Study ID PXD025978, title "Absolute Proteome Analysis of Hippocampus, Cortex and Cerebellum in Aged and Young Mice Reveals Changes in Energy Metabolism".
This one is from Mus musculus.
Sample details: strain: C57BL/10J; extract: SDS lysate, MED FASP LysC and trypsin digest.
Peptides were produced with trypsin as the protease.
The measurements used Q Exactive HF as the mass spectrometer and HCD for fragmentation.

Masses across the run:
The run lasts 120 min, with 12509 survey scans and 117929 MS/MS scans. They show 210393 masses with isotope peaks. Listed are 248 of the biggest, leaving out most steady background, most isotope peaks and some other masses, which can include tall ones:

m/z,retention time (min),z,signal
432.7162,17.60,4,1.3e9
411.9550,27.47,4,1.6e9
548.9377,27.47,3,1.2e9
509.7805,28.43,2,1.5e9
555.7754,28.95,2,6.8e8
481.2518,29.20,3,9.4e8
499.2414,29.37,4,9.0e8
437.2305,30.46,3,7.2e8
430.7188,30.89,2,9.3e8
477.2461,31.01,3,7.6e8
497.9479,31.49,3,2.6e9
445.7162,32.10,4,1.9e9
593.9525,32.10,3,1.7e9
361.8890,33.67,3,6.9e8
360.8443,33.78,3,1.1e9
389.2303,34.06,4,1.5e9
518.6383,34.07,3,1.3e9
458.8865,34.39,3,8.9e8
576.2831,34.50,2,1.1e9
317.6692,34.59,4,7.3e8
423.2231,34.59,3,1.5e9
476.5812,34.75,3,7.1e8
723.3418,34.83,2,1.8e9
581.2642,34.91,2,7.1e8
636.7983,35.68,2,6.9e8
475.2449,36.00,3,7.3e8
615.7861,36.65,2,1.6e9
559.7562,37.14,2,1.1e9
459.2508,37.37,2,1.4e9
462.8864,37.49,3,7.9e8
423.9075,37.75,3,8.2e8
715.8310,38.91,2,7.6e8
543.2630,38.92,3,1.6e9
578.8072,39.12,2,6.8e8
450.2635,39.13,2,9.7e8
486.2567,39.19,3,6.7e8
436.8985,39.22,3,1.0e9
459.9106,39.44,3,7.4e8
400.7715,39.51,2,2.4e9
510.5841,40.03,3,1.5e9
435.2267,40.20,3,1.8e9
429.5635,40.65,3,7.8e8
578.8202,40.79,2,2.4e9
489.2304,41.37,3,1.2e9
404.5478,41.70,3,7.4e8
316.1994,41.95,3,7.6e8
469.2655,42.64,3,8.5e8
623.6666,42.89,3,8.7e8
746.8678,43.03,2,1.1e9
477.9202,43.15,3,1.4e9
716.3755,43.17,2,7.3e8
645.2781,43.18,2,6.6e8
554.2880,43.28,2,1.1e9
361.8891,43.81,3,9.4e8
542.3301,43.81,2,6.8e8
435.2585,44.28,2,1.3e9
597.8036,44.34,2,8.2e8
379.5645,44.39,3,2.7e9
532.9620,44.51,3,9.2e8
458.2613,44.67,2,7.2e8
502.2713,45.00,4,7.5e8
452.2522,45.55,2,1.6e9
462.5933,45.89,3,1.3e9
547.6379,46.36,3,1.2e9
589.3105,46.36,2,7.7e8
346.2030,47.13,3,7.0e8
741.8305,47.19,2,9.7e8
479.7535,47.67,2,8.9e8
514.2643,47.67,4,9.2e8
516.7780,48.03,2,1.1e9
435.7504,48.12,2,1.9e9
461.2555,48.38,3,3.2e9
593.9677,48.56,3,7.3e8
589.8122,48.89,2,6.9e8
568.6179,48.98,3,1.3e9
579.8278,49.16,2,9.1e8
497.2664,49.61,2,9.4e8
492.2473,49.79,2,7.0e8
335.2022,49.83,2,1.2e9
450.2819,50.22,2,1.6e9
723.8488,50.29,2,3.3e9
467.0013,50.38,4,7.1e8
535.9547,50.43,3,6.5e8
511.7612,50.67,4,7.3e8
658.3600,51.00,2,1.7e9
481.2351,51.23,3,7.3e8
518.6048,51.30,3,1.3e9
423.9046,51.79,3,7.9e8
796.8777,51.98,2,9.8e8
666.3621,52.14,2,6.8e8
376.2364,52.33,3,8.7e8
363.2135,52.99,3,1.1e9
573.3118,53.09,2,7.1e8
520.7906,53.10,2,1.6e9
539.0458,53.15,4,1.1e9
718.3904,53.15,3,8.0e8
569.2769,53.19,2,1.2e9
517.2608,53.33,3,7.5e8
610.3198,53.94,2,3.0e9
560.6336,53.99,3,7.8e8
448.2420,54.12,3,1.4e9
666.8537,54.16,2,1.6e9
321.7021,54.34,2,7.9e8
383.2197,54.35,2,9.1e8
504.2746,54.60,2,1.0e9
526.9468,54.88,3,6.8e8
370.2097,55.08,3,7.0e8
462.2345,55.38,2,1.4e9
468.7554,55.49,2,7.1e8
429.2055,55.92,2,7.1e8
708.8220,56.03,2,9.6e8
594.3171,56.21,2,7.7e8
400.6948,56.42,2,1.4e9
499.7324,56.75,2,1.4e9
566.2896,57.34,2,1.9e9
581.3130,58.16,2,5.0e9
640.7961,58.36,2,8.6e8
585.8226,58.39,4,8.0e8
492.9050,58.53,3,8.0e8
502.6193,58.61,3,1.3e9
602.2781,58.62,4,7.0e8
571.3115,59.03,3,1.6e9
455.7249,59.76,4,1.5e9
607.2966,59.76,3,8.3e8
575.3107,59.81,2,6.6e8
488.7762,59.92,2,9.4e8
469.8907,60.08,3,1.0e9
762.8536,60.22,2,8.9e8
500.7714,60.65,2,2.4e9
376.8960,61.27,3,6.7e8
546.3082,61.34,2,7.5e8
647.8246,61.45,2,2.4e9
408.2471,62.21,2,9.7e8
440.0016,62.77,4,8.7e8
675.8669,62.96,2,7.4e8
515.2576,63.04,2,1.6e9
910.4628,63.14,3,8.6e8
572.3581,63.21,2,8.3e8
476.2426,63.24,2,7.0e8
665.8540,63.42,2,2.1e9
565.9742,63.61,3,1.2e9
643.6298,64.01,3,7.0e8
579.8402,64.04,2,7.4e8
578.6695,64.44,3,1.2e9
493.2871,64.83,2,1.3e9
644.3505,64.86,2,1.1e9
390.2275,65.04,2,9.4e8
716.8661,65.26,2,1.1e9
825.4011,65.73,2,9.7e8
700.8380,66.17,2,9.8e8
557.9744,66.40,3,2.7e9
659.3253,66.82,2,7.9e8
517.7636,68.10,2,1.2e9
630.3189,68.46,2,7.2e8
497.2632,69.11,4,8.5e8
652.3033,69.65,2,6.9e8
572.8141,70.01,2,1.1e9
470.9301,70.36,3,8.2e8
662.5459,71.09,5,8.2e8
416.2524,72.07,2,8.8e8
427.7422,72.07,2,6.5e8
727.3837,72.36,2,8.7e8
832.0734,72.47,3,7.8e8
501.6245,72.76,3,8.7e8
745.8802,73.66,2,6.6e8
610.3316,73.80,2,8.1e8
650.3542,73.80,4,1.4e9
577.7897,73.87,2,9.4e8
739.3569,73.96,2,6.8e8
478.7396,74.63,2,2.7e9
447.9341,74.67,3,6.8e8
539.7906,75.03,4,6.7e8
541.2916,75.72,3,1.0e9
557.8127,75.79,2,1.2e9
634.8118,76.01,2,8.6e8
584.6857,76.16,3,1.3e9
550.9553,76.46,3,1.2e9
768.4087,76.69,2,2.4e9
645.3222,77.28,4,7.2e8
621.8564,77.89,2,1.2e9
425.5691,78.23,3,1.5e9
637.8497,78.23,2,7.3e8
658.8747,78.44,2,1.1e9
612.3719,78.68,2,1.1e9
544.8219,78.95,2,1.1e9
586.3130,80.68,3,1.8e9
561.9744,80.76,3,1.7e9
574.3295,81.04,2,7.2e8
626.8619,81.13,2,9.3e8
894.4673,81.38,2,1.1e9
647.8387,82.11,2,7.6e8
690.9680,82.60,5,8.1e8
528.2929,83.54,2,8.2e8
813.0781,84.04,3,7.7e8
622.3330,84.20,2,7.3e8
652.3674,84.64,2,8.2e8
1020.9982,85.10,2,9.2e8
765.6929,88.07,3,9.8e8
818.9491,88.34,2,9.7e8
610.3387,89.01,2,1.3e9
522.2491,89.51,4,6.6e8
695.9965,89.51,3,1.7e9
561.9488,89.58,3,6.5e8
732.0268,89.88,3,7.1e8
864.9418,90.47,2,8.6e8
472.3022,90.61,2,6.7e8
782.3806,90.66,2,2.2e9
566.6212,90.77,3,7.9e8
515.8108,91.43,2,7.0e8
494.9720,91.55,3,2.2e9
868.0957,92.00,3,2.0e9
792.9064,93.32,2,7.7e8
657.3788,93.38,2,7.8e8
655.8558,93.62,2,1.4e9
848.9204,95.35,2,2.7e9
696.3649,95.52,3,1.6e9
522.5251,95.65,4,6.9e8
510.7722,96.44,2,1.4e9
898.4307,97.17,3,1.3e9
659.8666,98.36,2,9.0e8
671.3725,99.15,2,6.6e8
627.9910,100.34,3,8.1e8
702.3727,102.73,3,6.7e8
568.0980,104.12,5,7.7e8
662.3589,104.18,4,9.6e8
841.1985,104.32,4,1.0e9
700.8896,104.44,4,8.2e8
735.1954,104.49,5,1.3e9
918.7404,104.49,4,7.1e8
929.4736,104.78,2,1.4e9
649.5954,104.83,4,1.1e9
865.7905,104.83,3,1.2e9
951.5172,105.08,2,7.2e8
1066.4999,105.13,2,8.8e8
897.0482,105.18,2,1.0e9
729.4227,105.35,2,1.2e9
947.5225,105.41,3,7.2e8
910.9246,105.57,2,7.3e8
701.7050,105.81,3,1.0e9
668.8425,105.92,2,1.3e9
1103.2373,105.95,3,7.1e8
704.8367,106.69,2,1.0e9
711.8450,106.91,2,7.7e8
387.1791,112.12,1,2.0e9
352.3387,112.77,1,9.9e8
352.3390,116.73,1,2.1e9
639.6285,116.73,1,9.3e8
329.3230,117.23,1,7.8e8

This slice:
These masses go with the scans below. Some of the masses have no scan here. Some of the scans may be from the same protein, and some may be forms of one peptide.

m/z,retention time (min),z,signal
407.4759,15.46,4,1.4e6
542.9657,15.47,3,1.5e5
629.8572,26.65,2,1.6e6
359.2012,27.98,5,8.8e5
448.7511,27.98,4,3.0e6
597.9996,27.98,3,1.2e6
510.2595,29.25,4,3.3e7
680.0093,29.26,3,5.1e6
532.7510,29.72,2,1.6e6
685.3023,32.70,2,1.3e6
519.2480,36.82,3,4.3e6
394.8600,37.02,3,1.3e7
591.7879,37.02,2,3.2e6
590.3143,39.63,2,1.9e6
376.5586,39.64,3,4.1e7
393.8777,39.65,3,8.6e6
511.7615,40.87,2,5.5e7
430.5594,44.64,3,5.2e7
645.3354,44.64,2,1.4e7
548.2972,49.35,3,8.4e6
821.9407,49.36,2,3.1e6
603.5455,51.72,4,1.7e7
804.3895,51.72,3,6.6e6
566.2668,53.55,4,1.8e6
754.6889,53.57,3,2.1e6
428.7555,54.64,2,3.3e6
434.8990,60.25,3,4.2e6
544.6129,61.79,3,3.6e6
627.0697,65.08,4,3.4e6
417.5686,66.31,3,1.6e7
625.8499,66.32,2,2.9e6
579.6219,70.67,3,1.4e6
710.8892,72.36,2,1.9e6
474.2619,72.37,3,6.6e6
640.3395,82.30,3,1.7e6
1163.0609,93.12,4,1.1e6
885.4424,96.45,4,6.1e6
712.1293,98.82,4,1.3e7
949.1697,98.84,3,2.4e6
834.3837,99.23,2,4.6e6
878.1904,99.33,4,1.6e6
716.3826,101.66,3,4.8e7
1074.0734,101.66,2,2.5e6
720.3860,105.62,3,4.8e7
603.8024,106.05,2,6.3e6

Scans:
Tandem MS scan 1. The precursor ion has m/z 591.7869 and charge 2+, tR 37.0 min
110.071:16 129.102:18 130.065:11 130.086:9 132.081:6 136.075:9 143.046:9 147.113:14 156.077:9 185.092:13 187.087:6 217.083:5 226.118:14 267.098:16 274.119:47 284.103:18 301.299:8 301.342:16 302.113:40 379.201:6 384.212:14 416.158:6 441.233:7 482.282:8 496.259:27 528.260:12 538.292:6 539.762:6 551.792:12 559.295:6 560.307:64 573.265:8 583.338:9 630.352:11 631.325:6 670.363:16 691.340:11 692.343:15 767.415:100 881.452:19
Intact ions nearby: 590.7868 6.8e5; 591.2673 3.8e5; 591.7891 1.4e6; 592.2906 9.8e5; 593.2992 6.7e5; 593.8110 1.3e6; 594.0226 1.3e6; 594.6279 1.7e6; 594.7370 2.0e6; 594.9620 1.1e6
Rank 1: DWNPSTARVH, 99%
From: WD repeat-containing protein 47 (Wdr47, Q8CGF6)
What each peak is: 156.08: y1+, 482.28: y4+, 583.34: y5+, 670.36: y6+, 767.42: y7+, 384.21: y7++, 881.45: y8+, 441.23: y8++, 302.11: b2+, 416.16: b3+, 284.10: b2-H2O+, 274.12: a2+, 185.09: PS internal, 110.07: Imm-H

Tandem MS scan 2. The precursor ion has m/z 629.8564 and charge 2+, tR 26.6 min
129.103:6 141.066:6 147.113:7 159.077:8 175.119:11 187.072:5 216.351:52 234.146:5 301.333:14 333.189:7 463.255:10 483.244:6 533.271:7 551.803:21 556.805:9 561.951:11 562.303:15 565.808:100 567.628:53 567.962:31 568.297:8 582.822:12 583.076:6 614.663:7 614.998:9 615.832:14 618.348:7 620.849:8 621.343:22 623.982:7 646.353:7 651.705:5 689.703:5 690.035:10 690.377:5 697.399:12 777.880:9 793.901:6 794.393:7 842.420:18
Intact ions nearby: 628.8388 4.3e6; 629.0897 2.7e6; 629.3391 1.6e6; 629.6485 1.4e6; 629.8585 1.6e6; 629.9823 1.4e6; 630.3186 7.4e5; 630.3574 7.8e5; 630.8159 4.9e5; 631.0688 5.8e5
Rank 1: unidentified

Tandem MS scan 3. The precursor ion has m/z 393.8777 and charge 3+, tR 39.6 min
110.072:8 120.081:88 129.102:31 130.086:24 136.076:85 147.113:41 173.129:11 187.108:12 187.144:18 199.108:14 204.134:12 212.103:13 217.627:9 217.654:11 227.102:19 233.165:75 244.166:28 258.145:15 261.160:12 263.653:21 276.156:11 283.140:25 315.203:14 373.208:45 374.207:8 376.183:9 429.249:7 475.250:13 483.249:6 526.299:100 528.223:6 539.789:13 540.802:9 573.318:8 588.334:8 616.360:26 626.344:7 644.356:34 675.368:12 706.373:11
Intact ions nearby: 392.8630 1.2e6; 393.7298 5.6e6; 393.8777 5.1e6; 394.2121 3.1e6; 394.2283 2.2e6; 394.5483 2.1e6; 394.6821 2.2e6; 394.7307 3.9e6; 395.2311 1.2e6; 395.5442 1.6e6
Rank 1: TLRVCAYPEK, 99%
From: WD repeat-containing protein 47 (Wdr47, Q8CGF6)
What each peak is: 147.11: y1+, 276.16: y2+, 373.21: y3+, 187.11: y3++, 483.25: y8++, 539.79: y9++, 573.32: b5+, 644.36: b6+, 129.10: y1-H2O+, 130.09: y1-NH3+, 258.15: y2-H2O+, 626.34: b6-H2O+, 187.14: a2+, 616.36: a6+, 136.08: Imm-Y

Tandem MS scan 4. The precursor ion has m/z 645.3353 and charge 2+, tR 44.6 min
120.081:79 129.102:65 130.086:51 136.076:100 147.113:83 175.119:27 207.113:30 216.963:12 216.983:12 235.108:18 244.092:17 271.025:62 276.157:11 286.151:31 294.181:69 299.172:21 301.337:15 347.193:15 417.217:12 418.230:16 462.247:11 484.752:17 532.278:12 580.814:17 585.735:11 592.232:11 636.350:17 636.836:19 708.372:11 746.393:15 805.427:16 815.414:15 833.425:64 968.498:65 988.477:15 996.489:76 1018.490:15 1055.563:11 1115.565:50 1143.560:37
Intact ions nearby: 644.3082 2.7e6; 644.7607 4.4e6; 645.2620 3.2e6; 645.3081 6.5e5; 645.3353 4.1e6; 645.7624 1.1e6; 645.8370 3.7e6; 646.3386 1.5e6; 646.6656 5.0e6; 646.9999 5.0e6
Rank 1: AYARIGNSYFK, 99%
From: Stress-induced-phosphoprotein 1 (Stip1, Q60864)
What each peak is: 147.11: y1+, 294.18: y2+, 1055.56: y9+, 235.11: b2+, 462.25: b4+, 746.39: b7+, 833.43: b8+, 417.22: b8++, 996.49: b9+, 1143.56: b10+, 129.10: y1-H2O+, 130.09: y1-NH3+, 815.41: b8-H2O+, 207.11: a2+, 805.43: a8+, 968.50: a9+, 1115.57: a10+, 120.08: Imm-F, 136.08: Imm-Y

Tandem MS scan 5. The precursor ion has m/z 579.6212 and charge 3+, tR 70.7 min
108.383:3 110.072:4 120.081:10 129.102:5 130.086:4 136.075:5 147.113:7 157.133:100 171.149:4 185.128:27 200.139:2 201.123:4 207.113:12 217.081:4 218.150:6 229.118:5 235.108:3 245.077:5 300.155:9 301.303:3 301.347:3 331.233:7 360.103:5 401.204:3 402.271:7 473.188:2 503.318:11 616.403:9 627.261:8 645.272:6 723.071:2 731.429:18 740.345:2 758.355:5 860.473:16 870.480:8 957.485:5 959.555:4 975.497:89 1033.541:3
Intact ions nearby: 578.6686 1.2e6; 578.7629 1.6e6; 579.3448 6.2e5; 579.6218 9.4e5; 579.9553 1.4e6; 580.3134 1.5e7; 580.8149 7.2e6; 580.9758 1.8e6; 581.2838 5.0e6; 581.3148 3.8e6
Rank 1: SFANFHYPGVQNLSR, 55%
From: WD repeat-containing protein 47 (Wdr47, Q8CGF6), if the peptide is right
What each peak is: 870.48: y8+, 1033.54: y9+, 235.11: b2+, 207.11: a2+, 110.07: Imm-H, 120.08: Imm-F, 136.08: Imm-Y

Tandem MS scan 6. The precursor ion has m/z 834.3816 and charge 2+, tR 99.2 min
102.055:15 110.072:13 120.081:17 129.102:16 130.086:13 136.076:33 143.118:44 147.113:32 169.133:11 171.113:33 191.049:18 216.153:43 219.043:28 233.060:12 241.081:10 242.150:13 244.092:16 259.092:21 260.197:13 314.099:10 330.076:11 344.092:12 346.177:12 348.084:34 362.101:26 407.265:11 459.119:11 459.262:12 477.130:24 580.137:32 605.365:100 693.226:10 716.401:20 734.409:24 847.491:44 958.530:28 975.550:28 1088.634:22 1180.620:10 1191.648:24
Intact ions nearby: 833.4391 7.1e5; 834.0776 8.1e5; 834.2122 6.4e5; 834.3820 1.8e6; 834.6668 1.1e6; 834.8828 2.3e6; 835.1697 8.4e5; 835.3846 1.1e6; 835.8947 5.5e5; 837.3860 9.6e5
Rank 1: DCEECIQLEPTFIK, 90%
From: Stress-induced-phosphoprotein 1 (Stip1, Q60864)
What each peak is: 147.11: y1+, 260.20: y2+, 407.27: y3+, 605.37: y5+, 734.41: y6+, 847.49: y7+, 975.55: y8+, 1088.63: y9+, 1191.65: y10+, 219.04: b2+, 348.08: b3+, 477.13: b4+, 580.14: b5+, 693.23: b6+, 129.10: y1-H2O+, 130.09: y1-NH3+, 716.40: y6-H2O+, 958.53: y8-NH3+, 330.08: b3-H2O+, 459.12: b4-H2O+, 191.05: a2+, 233.06: CE internal, 241.08: EE-H2O internal, 242.15: IQ internal, 259.09: EE internal, 344.09: CEE-H2O internal, 346.18: PTF internal, 362.10: CEE internal, 459.26: PTFI internal, 102.06: Imm-E, 120.08: Imm-F

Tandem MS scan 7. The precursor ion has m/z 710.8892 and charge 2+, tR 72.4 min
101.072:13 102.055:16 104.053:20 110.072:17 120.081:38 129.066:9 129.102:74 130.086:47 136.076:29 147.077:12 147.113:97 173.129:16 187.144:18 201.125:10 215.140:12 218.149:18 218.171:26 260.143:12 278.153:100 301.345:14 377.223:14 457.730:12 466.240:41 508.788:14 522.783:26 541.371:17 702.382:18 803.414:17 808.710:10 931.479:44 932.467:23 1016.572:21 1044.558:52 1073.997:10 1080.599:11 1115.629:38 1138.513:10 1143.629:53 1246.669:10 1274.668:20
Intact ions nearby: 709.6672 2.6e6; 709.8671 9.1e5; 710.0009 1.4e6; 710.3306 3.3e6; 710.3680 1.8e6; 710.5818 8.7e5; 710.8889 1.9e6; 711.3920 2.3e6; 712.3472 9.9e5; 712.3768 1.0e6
Rank 1: ASNNRLFQLVMK, 90%
From: WD repeat-containing protein 47 (Wdr47, Q8CGF6)
What each peak is: 147.11: y1+, 278.15: y2+, 377.22: y3+, 803.41: b7+, 931.48: b8+, 466.24: b8++, 1044.56: b9+, 522.78: b9++, 1143.63: b10+, 1274.67: b11+, 129.10: y1-H2O+, 130.09: y1-NH3+, 260.14: y2-H2O+, 457.73: b8-NH3++, 1115.63: a10+, 1246.67: a11+, 702.38: precursor-NH3++, 101.07: Imm-Q, 104.05: Imm-M, 120.08: Imm-F

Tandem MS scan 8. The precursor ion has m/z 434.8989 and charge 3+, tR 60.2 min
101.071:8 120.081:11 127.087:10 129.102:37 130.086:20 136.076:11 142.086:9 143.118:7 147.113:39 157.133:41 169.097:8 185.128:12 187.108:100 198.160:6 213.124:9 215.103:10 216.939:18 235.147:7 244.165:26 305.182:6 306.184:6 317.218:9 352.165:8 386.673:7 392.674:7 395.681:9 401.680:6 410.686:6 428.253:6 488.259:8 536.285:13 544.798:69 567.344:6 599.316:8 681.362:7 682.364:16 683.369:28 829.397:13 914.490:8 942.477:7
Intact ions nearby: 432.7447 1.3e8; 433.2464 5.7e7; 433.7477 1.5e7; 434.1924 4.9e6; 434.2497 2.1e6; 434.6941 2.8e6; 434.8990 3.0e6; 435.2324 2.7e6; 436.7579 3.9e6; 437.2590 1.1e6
Rank 1: DVLRDMQQGLK, 99%
From: Transmembrane and coiled-coil domains protein 2 (Tmcc2, Q80W04)
What each peak is: 147.11: y1+, 317.22: y3+, 488.26: y8++, 544.80: y9++, 215.10: b2+, 599.32: b5+, 129.10: y1-H2O+, 130.09: y1-NH3+, 428.25: y4-NH3+, 536.29: y9-NH3++, 187.11: a2+, 101.07: Imm-Q

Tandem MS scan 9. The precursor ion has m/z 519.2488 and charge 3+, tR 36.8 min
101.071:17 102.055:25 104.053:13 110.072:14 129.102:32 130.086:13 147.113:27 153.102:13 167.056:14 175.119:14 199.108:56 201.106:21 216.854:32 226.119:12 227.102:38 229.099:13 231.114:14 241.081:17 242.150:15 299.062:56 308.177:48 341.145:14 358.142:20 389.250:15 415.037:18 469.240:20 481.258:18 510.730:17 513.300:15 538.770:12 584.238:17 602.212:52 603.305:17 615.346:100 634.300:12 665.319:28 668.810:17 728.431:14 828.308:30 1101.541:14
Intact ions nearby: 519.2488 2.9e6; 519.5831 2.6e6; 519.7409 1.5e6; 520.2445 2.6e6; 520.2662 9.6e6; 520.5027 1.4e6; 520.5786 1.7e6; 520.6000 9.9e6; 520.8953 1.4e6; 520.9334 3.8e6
Rank 1: PEPMEEDLPENKK, 99%
From: Stress-induced-phosphoprotein 1 (Stip1, Q60864)
What each peak is: 147.11: y1+, 389.25: y3+, 615.35: y5+, 308.18: y5++, 728.43: y6+, 1101.54: y9+, 665.32: y11++, 227.10: b2+, 584.24: b5+, 828.31: b7+, 129.10: y1-H2O+, 130.09: y1-NH3+, 199.11: a2+, 201.11: PM-CO internal, 229.10: PM internal, 341.15: PEN internal, 358.14: EPM internal, 469.24: PENK internal, 602.21: PMEED internal, 102.06: Imm-E, 104.05: Imm-M

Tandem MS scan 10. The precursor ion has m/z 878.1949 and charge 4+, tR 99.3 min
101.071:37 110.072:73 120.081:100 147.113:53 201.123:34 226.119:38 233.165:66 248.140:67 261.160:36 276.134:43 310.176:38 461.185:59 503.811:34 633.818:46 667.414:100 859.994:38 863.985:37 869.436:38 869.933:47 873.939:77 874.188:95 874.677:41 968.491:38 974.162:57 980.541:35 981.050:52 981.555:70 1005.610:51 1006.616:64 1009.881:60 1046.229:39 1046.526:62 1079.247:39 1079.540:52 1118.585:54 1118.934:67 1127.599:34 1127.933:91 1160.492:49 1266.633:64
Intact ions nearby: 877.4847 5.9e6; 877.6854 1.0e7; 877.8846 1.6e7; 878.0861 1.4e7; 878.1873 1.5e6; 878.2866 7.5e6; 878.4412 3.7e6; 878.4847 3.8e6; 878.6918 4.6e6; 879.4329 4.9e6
Rank 1: QFVCINTLEDTQAVRAVAFHPSGSLYAVGSNSK, 60%
From: WD repeat-containing protein 47 (Wdr47, Q8CGF6), if the peptide is right
What each peak is: 147.11: y1+, 1266.63: y13+, 633.82: y13++, 276.13: b2+, 461.19: b4-NH3+, 101.07: a1+, 248.14: a2+, 873.94: precursor-NH3++++, 110.07: Imm-H, 120.08: Imm-F, 874.19: precursor-NH3++++ isotope

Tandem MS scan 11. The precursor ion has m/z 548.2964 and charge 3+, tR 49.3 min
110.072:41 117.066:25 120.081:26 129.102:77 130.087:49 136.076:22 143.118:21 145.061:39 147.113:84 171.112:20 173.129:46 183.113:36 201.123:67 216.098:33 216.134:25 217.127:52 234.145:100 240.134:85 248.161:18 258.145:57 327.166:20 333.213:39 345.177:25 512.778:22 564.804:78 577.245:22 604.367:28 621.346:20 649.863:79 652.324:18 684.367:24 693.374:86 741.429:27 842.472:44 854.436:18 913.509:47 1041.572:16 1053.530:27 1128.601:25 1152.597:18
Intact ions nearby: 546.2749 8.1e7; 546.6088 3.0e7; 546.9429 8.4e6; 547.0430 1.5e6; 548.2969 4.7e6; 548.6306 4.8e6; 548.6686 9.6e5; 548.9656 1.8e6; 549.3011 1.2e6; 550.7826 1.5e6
Rank 1: GSLSGLSQATHTAVVSK, 99%
From: Transmembrane and coiled-coil domains protein 2 (Tmcc2, Q80W04)
What each peak is: 147.11: y1+, 234.15: y2+, 333.21: y3+, 604.37: y6+, 741.43: y7+, 842.47: y8+, 913.51: y9+, 1041.57: y10+, 1128.60: y11+, 564.80: y11++, 621.35: y12++, 649.86: y13++, 693.37: y14++, 145.06: b2+, 258.15: b3+, 345.18: b4+, 129.10: y1-H2O+, 130.09: y1-NH3+, 216.13: y2-H2O+, 512.78: y10-NH3++, 684.37: y14-H2O++, 240.13: b3-H2O+, 327.17: b4-H2O+, 117.07: a2+, 143.12: GL-CO internal, 171.11: GL internal, 173.13: SL-CO internal, 183.11: SL-H2O internal, 201.12: SL internal, 216.10: SQ internal, 110.07: Imm-H

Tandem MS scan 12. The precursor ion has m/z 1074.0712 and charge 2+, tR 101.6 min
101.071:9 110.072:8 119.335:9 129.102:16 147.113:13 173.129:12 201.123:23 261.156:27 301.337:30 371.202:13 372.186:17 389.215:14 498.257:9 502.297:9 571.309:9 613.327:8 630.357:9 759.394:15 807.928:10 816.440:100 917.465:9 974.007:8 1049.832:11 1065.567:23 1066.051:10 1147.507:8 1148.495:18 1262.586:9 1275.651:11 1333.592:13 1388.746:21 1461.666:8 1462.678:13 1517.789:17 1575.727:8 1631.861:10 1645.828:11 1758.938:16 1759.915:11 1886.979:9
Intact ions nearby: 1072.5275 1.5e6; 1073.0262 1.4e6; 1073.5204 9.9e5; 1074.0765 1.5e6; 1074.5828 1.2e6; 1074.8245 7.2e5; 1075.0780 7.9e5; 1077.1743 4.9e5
Rank 1: SLLSDPTYRELIEQLQNK, 99%
From: Stress-induced-phosphoprotein 1 (Stip1, Q60864)
What each peak is: 147.11: y1+, 261.16: y2+, 389.22: y3+, 502.30: y4+, 630.36: y5+, 759.39: y6+, 1631.86: y13+, 816.44: y13++, 917.47: y15++, 974.01: y16++, 201.12: b2+, 613.33: b6+, 1275.65: b11+, 1388.75: b12+, 1517.79: b13+, 1645.83: b14+, 1758.94: b15+, 1886.98: b16+, 129.10: y1-H2O+, 371.20: y3-H2O+, 372.19: y3-NH3+, 807.93: y13-NH3++, 498.26: b5-H2O+, 173.13: a2+, 1065.57: precursor-NH3++, 101.07: Imm-Q

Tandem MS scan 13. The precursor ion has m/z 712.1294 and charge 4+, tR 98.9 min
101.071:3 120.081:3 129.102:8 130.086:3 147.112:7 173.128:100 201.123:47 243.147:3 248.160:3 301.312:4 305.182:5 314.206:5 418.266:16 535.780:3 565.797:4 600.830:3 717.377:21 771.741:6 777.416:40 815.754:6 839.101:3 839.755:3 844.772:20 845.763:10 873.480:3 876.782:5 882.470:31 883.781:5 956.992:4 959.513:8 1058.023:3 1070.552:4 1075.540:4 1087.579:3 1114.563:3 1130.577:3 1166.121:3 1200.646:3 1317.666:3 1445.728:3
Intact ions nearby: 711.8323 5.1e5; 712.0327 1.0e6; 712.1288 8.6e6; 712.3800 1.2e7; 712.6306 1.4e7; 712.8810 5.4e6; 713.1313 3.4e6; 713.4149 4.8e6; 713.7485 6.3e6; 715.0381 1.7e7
Against scan 12, the neutral mass is about 698.36 Da heavier. Recurring here: that scan's b2+ and y1+. Shifted by that mass: scan 12's y2+ to 959.51 (y9+ here), y3+ to 1087.58 (y10+ here), y4+ to 1200.65 (y11+ here).
Rank 1: SLLSDPTYRELIEQLQNKPSDLGTK, 99%
From: Stress-induced-phosphoprotein 1 (Stip1, Q60864)
What each peak is: 147.11: y1+, 248.16: y2+, 305.18: y3+, 418.27: y4+, 717.38: y7+, 959.51: y9+, 1087.58: y10+, 1200.65: y11+, 600.83: y11++, 777.42: y20+++, 815.75: y21+++, 844.77: y22+++, 882.47: y23+++, 201.12: b2+, 314.21: b3+, 771.74: b20+++, 129.10: y1-H2O+, 130.09: y1-NH3+, 1070.55: y10-NH3+, 535.78: y10-NH3++, 173.13: a2+, 243.15: NK internal, 101.07: Imm-Q

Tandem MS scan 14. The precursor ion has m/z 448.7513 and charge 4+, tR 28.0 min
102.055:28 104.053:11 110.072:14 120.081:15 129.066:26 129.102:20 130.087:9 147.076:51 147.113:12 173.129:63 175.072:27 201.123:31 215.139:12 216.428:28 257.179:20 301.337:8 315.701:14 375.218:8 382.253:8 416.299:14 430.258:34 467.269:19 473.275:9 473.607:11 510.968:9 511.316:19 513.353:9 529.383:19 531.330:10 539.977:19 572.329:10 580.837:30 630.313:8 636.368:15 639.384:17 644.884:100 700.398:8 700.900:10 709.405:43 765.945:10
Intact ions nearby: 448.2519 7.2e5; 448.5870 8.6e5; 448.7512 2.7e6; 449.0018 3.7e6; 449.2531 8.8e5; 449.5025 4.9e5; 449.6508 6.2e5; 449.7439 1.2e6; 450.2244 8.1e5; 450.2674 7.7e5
Rank 1: SSSLEPQRGSPHLLRK, 99%
From: Transmembrane and coiled-coil domains protein 2 (Tmcc2, Q80W04)
What each peak is: 147.11: y1+, 416.30: y3+, 529.38: y4+, 382.25: y6++, 644.88: y11++, 430.26: y11+++, 709.41: y12++, 473.28: y12+++, 765.95: y13++, 510.97: y13+++, 539.98: y14+++, 175.07: b2+, 129.10: y1-H2O+, 130.09: y1-NH3+, 636.37: y11-NH3++, 700.40: y12-H2O++, 147.08: a2+, 173.13: SL-CO internal, 201.12: SL internal, 102.06: Imm-E, 110.07: Imm-H, 473.61: y12+++ isotope, 700.90: y12-H2O++ isotope

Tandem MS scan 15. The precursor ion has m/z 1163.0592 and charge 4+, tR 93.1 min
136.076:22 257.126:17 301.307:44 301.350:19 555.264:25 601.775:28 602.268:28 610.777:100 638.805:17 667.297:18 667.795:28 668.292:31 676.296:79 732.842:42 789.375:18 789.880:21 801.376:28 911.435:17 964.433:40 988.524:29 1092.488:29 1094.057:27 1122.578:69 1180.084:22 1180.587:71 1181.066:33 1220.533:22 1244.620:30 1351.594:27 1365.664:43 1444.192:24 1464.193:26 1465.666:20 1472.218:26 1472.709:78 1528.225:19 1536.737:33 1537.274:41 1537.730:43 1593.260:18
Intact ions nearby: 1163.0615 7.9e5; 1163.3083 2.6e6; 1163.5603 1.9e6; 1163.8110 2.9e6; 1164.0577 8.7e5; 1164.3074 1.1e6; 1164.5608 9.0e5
Rank 1: EQQRQMYQQMLLEGGVNQEDGPDQQQNLTEQFLNRSIQK, 90%
From: WD repeat-containing protein 47 (Wdr47, Q8CGF6)
What each peak is: 1094.06: y18++, 1122.58: y19++, 1180.08: y20++, 1244.62: y21++, 1365.66: y23++, 1472.22: y26++, 1536.74: y27++, 1593.26: y28++, 801.38: b6+, 964.43: b7+, 1092.49: b8+, 1220.53: b9+, 610.78: b9++, 1351.59: b10+, 676.30: b10++, 732.84: b11++, 789.38: b12++, 1528.23: y27-NH3++, 601.78: b9-H2O++, 602.27: b9-NH3++, 667.30: b10-H2O++, 667.80: b10-NH3++, 257.13: QQ internal, 136.08: Imm-Y, 668.29: b10-NH3++ isotope, 789.88: b12++ isotope, 1472.71: y26++ isotope

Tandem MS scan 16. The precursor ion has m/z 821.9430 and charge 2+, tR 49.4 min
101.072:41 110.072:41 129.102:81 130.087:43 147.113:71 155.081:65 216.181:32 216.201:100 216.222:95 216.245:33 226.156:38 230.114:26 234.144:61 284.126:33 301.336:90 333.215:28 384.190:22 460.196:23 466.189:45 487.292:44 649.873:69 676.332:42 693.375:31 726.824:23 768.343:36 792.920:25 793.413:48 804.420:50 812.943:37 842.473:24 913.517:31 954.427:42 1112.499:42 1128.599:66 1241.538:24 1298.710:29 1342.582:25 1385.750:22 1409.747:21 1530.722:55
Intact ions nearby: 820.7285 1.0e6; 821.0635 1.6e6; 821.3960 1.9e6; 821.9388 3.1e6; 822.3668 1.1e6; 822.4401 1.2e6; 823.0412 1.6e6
Same neutral mass as scan 11, in a different charge state and at about the same time. Shared peaks include scan 11's y1+, y2+, y3+, y8+, y9+, y11+ and y14++.
Rank 1: GSLSGLSQATHTAVVSK, 99%
From: Transmembrane and coiled-coil domains protein 2 (Tmcc2, Q80W04)
What each peak is: 147.11: y1+, 234.14: y2+, 333.22: y3+, 842.47: y8+, 913.52: y9+, 1128.60: y11+, 1298.71: y13+, 1385.75: y14+, 693.38: y14++, 1409.75: b15+, 129.10: y1-H2O+, 130.09: y1-NH3+, 384.19: b5-H2O+, 812.94: precursor-H2O++, 101.07: Imm-Q, 110.07: Imm-H

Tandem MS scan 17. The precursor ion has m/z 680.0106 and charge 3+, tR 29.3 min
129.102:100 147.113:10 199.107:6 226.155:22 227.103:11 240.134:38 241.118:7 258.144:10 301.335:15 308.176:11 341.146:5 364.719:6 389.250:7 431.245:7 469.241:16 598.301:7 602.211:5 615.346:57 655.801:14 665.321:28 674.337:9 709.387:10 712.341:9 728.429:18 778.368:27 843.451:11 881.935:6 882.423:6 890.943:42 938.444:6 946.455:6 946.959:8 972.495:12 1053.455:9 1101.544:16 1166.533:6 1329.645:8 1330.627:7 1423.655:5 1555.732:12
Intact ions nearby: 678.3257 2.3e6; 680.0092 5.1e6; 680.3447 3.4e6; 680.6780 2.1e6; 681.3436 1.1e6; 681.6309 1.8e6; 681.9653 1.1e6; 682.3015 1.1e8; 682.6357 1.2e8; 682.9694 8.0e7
Against scan 9, this peptide measures about 482.29 Da heavier. Shared peaks include scan 9's y1+, y3+, y5+, y5++, y6+, y9+ and y11++. Shifted by that mass: that scan's b2+ to 709.39 (b6+ here).
Rank 1: KEPKPEPMEEDLPENKK, 99%
From: Stress-induced-phosphoprotein 1 (Stip1, Q60864)
What each peak is: 147.11: y1+, 389.25: y3+, 615.35: y5+, 308.18: y5++, 728.43: y6+, 364.72: y6++, 843.45: y7+, 972.50: y8+, 1101.54: y9+, 1329.65: y11+, 665.32: y11++, 1555.73: y13+, 778.37: y13++, 890.94: y15++, 258.14: b2+, 709.39: b6+, 469.24: b8++, 655.80: b11++, 712.34: b12++, 946.46: b16++, 129.10: y1-H2O+, 881.94: y15-H2O++, 946.96: y16-NH3++, 240.13: b2-H2O+, 241.12: b2-NH3+, 674.34: precursor-NH3+++, 199.11: EP-CO internal, 226.16: PK internal, 227.10: EP internal, 341.15: PEN internal, 602.21: PMEED internal

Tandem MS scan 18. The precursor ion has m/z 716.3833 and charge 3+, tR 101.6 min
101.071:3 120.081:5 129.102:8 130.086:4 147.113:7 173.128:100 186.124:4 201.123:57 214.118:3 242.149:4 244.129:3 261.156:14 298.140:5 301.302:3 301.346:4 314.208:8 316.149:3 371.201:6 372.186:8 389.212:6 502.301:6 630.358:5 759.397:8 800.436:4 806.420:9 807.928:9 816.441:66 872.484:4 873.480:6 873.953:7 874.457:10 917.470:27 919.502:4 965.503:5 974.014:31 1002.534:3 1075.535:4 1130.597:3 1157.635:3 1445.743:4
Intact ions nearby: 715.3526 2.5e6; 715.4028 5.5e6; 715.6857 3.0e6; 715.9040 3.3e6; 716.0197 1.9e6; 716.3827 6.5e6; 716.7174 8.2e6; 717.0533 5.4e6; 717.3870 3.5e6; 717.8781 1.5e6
Same neutral mass as scan 12, in a different charge state and at about the same time. The peaks in common include that scan's y2+, y3+, y4+, y5+, y6+, y13++, y15++ and y16++.
Rank 1: SLLSDPTYRELIEQLQNK, 99%
From: Stress-induced-phosphoprotein 1 (Stip1, Q60864)
What each peak is: 147.11: y1+, 261.16: y2+, 389.21: y3+, 502.30: y4+, 630.36: y5+, 759.40: y6+, 872.48: y7+, 816.44: y13++, 873.95: y14++, 917.47: y15++, 974.01: y16++, 201.12: b2+, 314.21: b3+, 129.10: y1-H2O+, 130.09: y1-NH3+, 244.13: y2-NH3+, 372.19: y3-NH3+, 371.20: y6-H2O++, 807.93: y13-NH3++, 965.50: y16-NH3++, 173.13: a2+, 242.15: QL internal, 298.14: LSD-H2O internal, 316.15: LSD internal, 101.07: Imm-Q, 874.46: y14++ isotope

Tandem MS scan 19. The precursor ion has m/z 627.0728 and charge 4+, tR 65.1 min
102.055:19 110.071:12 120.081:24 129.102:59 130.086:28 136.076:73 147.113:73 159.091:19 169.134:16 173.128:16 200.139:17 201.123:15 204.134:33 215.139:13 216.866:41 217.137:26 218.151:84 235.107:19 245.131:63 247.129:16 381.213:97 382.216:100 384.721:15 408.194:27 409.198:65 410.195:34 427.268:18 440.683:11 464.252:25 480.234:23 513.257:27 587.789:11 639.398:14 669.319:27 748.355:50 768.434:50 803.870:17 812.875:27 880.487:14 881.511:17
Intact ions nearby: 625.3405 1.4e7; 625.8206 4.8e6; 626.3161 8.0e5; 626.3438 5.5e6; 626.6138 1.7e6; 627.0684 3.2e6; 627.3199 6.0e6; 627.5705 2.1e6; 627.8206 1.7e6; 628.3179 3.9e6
Rank 1: LQRLQELEGTYEENERALEGK, 90%
From: Laminin subunit beta-2 (Lamb2, Q61292)
What each peak is: 147.11: y1+, 204.13: y2+, 587.79: y10++, 669.32: y11++, 480.23: y12+++, 748.36: y13++, 812.88: y14++, 639.40: b5+, 768.43: b6+, 384.72: b6++, 881.51: b7+, 129.10: y1-H2O+, 130.09: y1-NH3+, 803.87: y14-H2O++, 102.06: Imm-E, 136.08: Imm-Y

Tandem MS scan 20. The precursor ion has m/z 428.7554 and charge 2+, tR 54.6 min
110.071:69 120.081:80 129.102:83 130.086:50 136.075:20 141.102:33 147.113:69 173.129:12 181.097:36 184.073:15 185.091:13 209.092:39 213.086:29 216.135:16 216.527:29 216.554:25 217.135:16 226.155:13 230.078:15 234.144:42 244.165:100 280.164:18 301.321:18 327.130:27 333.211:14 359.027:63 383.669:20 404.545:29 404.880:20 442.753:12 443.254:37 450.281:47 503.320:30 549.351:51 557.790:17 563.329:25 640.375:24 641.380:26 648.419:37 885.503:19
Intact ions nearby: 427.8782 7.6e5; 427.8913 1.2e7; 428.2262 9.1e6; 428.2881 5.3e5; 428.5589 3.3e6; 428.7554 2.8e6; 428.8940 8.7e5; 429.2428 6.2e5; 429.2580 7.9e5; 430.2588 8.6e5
Rank 1: [Gln->pyro-Glu]-QPVVRFK, 99%
From: WD repeat-containing protein 47 (Wdr47, Q8CGF6)
What each peak is: 147.11: y1+, 450.28: y3+, 549.35: y4+, 648.42: y5+, 209.09: b2+, 563.33: b5+, 129.10: y1-H2O+, 130.09: y1-NH3+, 181.10: a2+, 280.16: a3+, 120.08: Imm-F

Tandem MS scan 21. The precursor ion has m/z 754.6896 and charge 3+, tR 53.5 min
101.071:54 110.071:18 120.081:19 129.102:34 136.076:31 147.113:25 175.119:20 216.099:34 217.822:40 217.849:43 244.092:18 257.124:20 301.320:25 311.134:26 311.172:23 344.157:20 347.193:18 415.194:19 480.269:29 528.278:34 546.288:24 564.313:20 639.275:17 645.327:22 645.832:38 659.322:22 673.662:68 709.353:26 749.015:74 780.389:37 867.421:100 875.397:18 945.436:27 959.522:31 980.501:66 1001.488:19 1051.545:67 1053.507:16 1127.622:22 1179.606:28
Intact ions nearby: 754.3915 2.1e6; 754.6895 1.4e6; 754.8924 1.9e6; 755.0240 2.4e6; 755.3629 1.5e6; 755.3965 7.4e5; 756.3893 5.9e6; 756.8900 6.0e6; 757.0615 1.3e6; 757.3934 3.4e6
Rank 1: NELRDSTEQFQEYYRQR, 90%
From: WD repeat-containing protein 47 (Wdr47, Q8CGF6)
What each peak is: 175.12: y1+, 659.32: y9++, 875.40: y13++, 673.66: y15+++, 244.09: b2+, 945.44: b8+, 216.10: a2+, 749.02: precursor-NH3+++, 101.07: Imm-Q, 120.08: Imm-F, 136.08: Imm-Y
Probable co-eluting peptide: ISQQALSAYAQAEK/2 at m/z 754.39, with 147.11: y1+, 347.19: y3+, 528.28: b5+, 546.29: y5+, 709.35: y6+, 780.39: y7+, 867.42: y8+, 980.50: y9+, 1051.55: y10+, 1179.61: y11+

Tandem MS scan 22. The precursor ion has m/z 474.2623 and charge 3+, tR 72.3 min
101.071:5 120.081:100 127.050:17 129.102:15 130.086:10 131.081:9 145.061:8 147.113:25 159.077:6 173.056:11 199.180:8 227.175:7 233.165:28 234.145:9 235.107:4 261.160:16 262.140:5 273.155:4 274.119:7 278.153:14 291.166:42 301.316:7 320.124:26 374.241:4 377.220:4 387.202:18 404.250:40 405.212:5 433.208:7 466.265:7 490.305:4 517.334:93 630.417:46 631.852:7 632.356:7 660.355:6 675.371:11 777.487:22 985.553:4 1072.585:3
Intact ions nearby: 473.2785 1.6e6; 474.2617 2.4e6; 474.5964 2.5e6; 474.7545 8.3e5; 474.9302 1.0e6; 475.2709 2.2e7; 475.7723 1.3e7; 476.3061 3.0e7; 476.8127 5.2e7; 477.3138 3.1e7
The same neutral mass as scan 7, at another charge and at about the same time. Recurring here: that scan's y1+, y2+ and y3+.
Rank 1: ASNNRLFQLVMK, 99%
From: WD repeat-containing protein 47 (Wdr47, Q8CGF6)
What each peak is: 147.11: y1+, 278.15: y2+, 377.22: y3+, 490.31: y4+, 631.85: y10++, 675.37: y11++, 159.08: b2+, 129.10: y1-H2O+, 130.09: y1-NH3+, 131.08: a2+, 101.07: Imm-Q, 120.08: Imm-F, 632.36: y10++ isotope

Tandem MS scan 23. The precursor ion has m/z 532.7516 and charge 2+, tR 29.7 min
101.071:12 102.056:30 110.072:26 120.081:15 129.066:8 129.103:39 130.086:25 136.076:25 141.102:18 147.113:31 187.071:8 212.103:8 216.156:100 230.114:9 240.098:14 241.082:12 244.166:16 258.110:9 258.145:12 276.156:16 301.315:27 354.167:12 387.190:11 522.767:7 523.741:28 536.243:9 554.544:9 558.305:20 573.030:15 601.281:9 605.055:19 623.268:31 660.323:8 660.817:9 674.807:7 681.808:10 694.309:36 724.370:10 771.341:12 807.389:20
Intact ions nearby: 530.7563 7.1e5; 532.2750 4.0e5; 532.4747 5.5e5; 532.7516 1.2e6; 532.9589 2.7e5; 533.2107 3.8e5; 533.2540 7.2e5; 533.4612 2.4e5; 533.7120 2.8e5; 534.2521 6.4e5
Rank 1: QELASMEEK, 99%
From: Transmembrane and coiled-coil domains protein 2 (Tmcc2, Q80W04) (or a close relative)
What each peak is: 147.11: y1+, 276.16: y2+, 536.24: y4+, 623.27: y5+, 694.31: y6+, 807.39: y7+, 258.11: b2+, 129.10: y1-H2O+, 130.09: y1-NH3+, 258.15: y2-H2O+, 387.19: y3-H2O+, 240.10: b2-H2O+, 241.08: b2-NH3+, 354.17: b3-NH3+, 771.34: b7-H2O+, 101.07: a1+, 230.11: a2+, 523.74: precursor-H2O++, 102.06: Imm-E

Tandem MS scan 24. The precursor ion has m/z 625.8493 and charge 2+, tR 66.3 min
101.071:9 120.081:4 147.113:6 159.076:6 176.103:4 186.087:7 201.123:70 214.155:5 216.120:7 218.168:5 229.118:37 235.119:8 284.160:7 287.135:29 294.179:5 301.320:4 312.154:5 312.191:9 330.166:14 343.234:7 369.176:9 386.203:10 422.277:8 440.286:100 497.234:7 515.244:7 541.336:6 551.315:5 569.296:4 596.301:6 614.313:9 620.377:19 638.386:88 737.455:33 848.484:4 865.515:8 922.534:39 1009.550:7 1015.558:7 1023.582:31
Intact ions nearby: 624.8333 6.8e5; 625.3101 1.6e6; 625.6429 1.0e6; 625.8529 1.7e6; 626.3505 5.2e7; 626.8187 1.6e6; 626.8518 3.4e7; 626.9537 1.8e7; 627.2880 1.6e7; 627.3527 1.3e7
Rank 1: QLPLMVVGEHK, 90%
From: WD repeat-containing protein 47 (Wdr47, Q8CGF6)
What each peak is: 147.11: y1+, 569.30: y5+, 1009.55: y9+, 101.07: a1+, 214.16: a2+
Probable co-eluting peptide: DLTGQVPTPPVK/2 at m/z 626.35, with 229.12: b2+, 330.17: b3+, 343.23: y3+, 440.29: y4+, 515.24: b5+, 541.34: y5+, 614.31: b6+, 638.39: y6+, 737.46: y7+, 865.52: y8+, 922.53: y9+, 1023.58: y10+

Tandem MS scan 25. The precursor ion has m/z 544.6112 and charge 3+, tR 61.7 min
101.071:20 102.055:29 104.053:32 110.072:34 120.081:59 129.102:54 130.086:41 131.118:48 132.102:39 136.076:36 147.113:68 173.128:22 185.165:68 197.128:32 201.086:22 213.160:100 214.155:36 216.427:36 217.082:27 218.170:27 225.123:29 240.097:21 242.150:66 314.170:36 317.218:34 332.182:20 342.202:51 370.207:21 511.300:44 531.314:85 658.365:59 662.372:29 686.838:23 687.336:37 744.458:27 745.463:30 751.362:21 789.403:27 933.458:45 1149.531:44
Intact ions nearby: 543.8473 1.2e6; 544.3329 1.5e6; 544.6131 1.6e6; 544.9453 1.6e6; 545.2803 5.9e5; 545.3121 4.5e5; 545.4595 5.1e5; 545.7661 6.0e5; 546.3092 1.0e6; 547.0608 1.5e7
Rank 1: IQQLSEGSMFGHGLK, 99%
From: Transmembrane and coiled-coil domains protein 2 (Tmcc2, Q80W04)
What each peak is: 147.11: y1+, 317.22: y3+, 511.30: y5+, 658.37: y6+, 789.40: y7+, 933.46: y9+, 1149.53: y11+, 242.15: b2+, 370.21: b3+, 129.10: y1-H2O+, 130.09: y1-NH3+, 686.84: y13-H2O++, 751.36: y14-NH3++, 225.12: b2-NH3+, 214.16: a2+, 217.08: SE internal, 101.07: Imm-Q, 102.06: Imm-E, 104.05: Imm-M, 110.07: Imm-H, 120.08: Imm-F, 687.34: y13-H2O++ isotope

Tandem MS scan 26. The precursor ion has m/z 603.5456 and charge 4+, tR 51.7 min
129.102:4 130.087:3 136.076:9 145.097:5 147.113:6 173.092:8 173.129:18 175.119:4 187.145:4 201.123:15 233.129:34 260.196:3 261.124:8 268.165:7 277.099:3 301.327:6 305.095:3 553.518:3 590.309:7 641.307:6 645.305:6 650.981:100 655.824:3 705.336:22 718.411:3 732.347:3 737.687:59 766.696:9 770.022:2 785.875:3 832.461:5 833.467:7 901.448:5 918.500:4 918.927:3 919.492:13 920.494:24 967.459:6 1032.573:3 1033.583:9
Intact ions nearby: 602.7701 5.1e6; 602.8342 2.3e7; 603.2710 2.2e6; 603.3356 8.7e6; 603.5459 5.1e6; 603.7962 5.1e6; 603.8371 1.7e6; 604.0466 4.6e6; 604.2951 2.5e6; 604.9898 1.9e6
Rank 1: LSPYPSSPMRRPQSADAYMTR, 90%
From: WD repeat-containing protein 47 (Wdr47, Q8CGF6)
What each peak is: 175.12: y1+, 641.31: y5+, 650.98: y17+++, 705.34: y18+++, 737.69: y19+++, 553.52: y19++++, 766.70: y20+++, 201.12: b2+, 918.93: y16-NH3++, 967.46: y17-NH3++, 173.13: a2+, 233.13: PY-CO internal, 261.12: PY internal, 136.08: Imm-Y

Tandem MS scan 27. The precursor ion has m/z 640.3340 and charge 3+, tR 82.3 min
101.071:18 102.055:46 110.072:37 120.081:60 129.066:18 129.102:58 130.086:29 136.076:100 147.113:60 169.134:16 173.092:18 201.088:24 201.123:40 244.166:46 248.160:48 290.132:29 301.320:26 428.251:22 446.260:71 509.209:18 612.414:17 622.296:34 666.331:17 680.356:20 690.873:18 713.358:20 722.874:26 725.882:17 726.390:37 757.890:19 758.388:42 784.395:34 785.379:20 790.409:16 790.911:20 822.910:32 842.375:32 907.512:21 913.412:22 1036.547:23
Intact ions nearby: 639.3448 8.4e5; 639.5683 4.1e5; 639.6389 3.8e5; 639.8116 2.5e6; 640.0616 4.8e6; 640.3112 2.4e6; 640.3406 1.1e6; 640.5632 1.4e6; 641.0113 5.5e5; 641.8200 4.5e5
Rank 1: ARDIQEAVESCLTRVTK, 90%
From: Transmembrane and coiled-coil domains protein 2 (Tmcc2, Q80W04)
What each peak is: 147.11: y1+, 248.16: y2+, 1036.55: y9+, 713.36: b6+, 784.40: b7+, 129.10: y1-H2O+, 130.09: y1-NH3+, 101.07: Imm-Q, 102.06: Imm-E

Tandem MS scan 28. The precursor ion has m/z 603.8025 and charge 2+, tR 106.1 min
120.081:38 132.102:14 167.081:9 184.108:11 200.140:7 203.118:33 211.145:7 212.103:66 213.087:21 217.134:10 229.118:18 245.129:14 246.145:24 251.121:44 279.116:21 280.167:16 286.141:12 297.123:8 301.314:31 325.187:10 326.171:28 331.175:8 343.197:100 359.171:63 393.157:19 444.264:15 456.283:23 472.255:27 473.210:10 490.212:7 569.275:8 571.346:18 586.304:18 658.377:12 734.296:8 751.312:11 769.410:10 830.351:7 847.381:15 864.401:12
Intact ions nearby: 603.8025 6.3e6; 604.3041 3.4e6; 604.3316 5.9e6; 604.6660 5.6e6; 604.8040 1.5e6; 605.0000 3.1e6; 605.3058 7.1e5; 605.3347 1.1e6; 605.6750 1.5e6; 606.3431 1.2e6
Rank 1: FMNPFNLPNL, 99%
From: Stress-induced-phosphoprotein 1 (Stip1, Q60864)
What each peak is: 132.10: y1+, 246.15: y2+, 343.20: y3+, 456.28: y4+, 279.12: b2+, 393.16: b3+, 490.21: b4+, 864.40: b7+, 229.12: y2-NH3+, 325.19: y3-H2O+, 326.17: y3-NH3+, 734.30: b6-NH3+, 847.38: b7-NH3+, 251.12: a2+, 184.11: NP-CO internal, 211.15: LP internal, 212.10: NP internal, 217.13: PF-CO internal, 245.13: PF internal, 359.17: NPF internal, 472.26: PFNL internal, 120.08: Imm-F

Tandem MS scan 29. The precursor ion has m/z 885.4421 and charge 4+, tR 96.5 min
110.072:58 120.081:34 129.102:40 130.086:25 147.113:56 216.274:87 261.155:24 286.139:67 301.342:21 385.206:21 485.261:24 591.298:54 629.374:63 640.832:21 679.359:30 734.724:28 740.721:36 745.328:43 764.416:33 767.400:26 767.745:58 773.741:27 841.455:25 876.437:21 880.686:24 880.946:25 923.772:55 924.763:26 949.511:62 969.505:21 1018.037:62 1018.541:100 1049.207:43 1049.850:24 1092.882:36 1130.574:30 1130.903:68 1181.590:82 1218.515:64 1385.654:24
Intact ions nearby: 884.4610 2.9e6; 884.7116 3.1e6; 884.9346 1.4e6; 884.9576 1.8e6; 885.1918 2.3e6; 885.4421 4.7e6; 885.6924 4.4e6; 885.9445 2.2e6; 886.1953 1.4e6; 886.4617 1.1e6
Rank 1: GDLVALSLPSGPGHGDSDGPISLDVPDGAPDPQRTK with an M+1 precursor, 90%
From: Transmembrane and coiled-coil domains protein 2 (Tmcc2, Q80W04)
What each peak is: 147.11: y1+, 629.37: y5+, 841.46: y7+, 969.51: y9+, 485.26: y9++, 1181.59: y11+, 591.30: y11++, 640.83: y12++, 923.77: y28+++, 286.14: b3+, 385.21: b4+, 129.10: y1-H2O+, 130.09: y1-NH3+, 880.69: precursor-H2O++++, 110.07: Imm-H

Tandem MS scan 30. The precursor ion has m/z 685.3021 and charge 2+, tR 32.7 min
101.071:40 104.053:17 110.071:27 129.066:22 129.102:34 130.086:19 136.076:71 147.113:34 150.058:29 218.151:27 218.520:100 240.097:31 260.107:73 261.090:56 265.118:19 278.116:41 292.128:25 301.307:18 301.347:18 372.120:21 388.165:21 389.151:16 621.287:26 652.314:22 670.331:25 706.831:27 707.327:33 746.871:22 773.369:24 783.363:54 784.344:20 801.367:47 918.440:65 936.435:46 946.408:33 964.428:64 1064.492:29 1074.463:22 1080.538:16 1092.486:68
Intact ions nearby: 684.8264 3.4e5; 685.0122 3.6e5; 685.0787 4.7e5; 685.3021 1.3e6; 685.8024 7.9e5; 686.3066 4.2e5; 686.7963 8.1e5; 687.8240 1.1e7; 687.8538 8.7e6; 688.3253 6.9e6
Relative to scan 15, this peptide measures about 3279.62 Da lighter. The peaks in common include scan 15's b6+, b7+ and b8+.
Rank 1: EQQRQMYQQM, 99%
From: WD repeat-containing protein 47 (Wdr47, Q8CGF6)
What each peak is: 150.06: y1+, 278.12: y2+, 670.33: b5+, 801.37: b6+, 964.43: b7+, 1092.49: b8+, 260.11: y2-H2O+, 261.09: y2-NH3+, 388.17: y3-H2O+, 389.15: y3-NH3+, 240.10: b2-H2O+, 652.31: b5-H2O+, 783.36: b6-H2O+, 784.34: b6-NH3+, 946.41: b7-H2O+, 773.37: a6+, 936.44: a7+, 1064.49: a8+, 292.13: YQ internal, 101.07: Imm-Q, 104.05: Imm-M, 136.08: Imm-Y

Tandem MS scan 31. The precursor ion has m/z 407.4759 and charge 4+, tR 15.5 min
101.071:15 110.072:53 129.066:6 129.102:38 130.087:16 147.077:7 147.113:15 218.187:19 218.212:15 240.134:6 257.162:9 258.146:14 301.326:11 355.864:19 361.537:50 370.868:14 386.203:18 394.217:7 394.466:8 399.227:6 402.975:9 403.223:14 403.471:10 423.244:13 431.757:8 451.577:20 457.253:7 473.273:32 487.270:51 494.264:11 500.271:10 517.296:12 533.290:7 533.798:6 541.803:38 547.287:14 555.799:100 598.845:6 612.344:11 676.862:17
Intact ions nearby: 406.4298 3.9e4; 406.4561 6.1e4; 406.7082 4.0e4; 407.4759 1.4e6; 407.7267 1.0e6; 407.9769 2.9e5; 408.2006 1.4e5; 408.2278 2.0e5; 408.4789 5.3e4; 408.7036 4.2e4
Rank 1: QRLRYQQHLEQK, 99%
From: WD repeat-containing protein 47 (Wdr47, Q8CGF6)
What each peak is: 147.11: y1+, 517.30: y4+, 423.24: b6++, 487.27: b7++, 555.80: b8++, 370.87: b8+++, 612.34: b9++, 676.86: b10++, 451.58: b10+++, 494.26: b11+++, 129.10: y1-H2O+, 130.09: y1-NH3+, 257.16: y2-H2O+, 258.15: y2-NH3+, 386.20: y3-H2O+, 547.29: b8-NH3++, 101.07: a1+, 402.98: precursor-H2O++++, 403.22: precursor-NH3++++, 110.07: Imm-H, 403.47: precursor-NH3++++ isotope

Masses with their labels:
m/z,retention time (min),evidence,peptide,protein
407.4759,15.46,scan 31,QRLRYQQHLEQK,Wdr47
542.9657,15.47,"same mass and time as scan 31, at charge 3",QRLRYQQHLEQK,Wdr47
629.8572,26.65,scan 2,unlabelled,-
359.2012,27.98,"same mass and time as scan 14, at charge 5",SSSLEPQRGSPHLLRK,Tmcc2
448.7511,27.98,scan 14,SSSLEPQRGSPHLLRK,Tmcc2
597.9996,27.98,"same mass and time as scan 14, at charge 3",SSSLEPQRGSPHLLRK,Tmcc2
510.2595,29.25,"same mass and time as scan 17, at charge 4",KEPKPEPMEEDLPENKK,Stip1
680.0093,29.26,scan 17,KEPKPEPMEEDLPENKK,Stip1
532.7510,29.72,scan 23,QELASMEEK,Tmcc2 (or a close relative)
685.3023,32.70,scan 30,EQQRQMYQQM,Wdr47
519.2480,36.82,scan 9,PEPMEEDLPENKK,Stip1
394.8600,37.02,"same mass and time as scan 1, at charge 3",DWNPSTARVH,Wdr47
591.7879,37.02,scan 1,DWNPSTARVH,Wdr47
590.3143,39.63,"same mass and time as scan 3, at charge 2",TLRVCAYPEK,Wdr47
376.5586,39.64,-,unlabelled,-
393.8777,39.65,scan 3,TLRVCAYPEK,Wdr47
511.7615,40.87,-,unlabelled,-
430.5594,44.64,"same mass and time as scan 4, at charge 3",AYARIGNSYFK,Stip1
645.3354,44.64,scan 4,AYARIGNSYFK,Stip1
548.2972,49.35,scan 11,GSLSGLSQATHTAVVSK,Tmcc2
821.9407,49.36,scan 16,GSLSGLSQATHTAVVSK,Tmcc2
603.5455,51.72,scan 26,LSPYPSSPMRRPQSADAYMTR,Wdr47
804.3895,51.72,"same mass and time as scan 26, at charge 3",LSPYPSSPMRRPQSADAYMTR,Wdr47
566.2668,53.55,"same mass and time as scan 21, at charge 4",NELRDSTEQFQEYYRQR,Wdr47
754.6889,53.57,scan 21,NELRDSTEQFQEYYRQR,Wdr47
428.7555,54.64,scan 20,[Gln->pyro-Glu]-QPVVRFK,Wdr47
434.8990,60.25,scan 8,DVLRDMQQGLK,Tmcc2
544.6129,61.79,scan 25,IQQLSEGSMFGHGLK,Tmcc2
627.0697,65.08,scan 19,LQRLQELEGTYEENERALEGK,Lamb2
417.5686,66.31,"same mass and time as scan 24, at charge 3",QLPLMVVGEHK,Wdr47
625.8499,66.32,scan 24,QLPLMVVGEHK,Wdr47
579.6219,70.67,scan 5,SFANFHYPGVQNLSR (uncertain),"Wdr47, if the peptide is right"
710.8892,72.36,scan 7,ASNNRLFQLVMK,Wdr47
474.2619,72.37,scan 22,ASNNRLFQLVMK,Wdr47
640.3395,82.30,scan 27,ARDIQEAVESCLTRVTK,Tmcc2
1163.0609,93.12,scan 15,EQQRQMYQQMLLEGGVNQEDGPDQQQNLTEQFLNRSIQK,Wdr47
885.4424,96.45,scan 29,GDLVALSLPSGPGHGDSDGPISLDVPDGAPDPQRTK with an M+1 precursor,Tmcc2
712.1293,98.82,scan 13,SLLSDPTYRELIEQLQNKPSDLGTK,Stip1
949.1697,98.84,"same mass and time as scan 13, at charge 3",SLLSDPTYRELIEQLQNKPSDLGTK,Stip1
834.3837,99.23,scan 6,DCEECIQLEPTFIK,Stip1
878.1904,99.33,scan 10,QFVCINTLEDTQAVRAVAFHPSGSLYAVGSNSK (uncertain),"Wdr47, if the peptide is right"
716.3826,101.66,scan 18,SLLSDPTYRELIEQLQNK,Stip1
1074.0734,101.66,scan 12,SLLSDPTYRELIEQLQNK,Stip1
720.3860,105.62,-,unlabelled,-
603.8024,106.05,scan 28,FMNPFNLPNL,Stip1

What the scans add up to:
- Scans 1, 3, 7, 15, 20, 21, 22, 24, 26, 30 and 31: 10 peptides of WD repeat-containing protein 47 (Wdr47, Q8CGF6). These scans cover residues 154-163, 189-200, 291-311, 418-483, 630-639, 650-656 and 879-889 of its 920 residues. Scans 5 and 10 may belong here too.
- Scans 4, 6, 9, 12, 13, 17, 18 and 28: 7 peptides of Stress-induced-phosphoprotein 1 (Stip1, Q60864). These scans cover residues 124-133, 145-169, 207-223, 302-312 and 416-429 of its 543 residues.
- Scans 8, 11, 14, 16, 23, 25, 27 and 29: 7 peptides of Transmembrane and coiled-coil domains protein 2 (Tmcc2, Q80W04). These scans cover residues 71-85, 180-195, 248-283, 372-382, 405-421, 582-590 and 599-615 of its 706 residues. 1 of the peptides could also come from a close relative.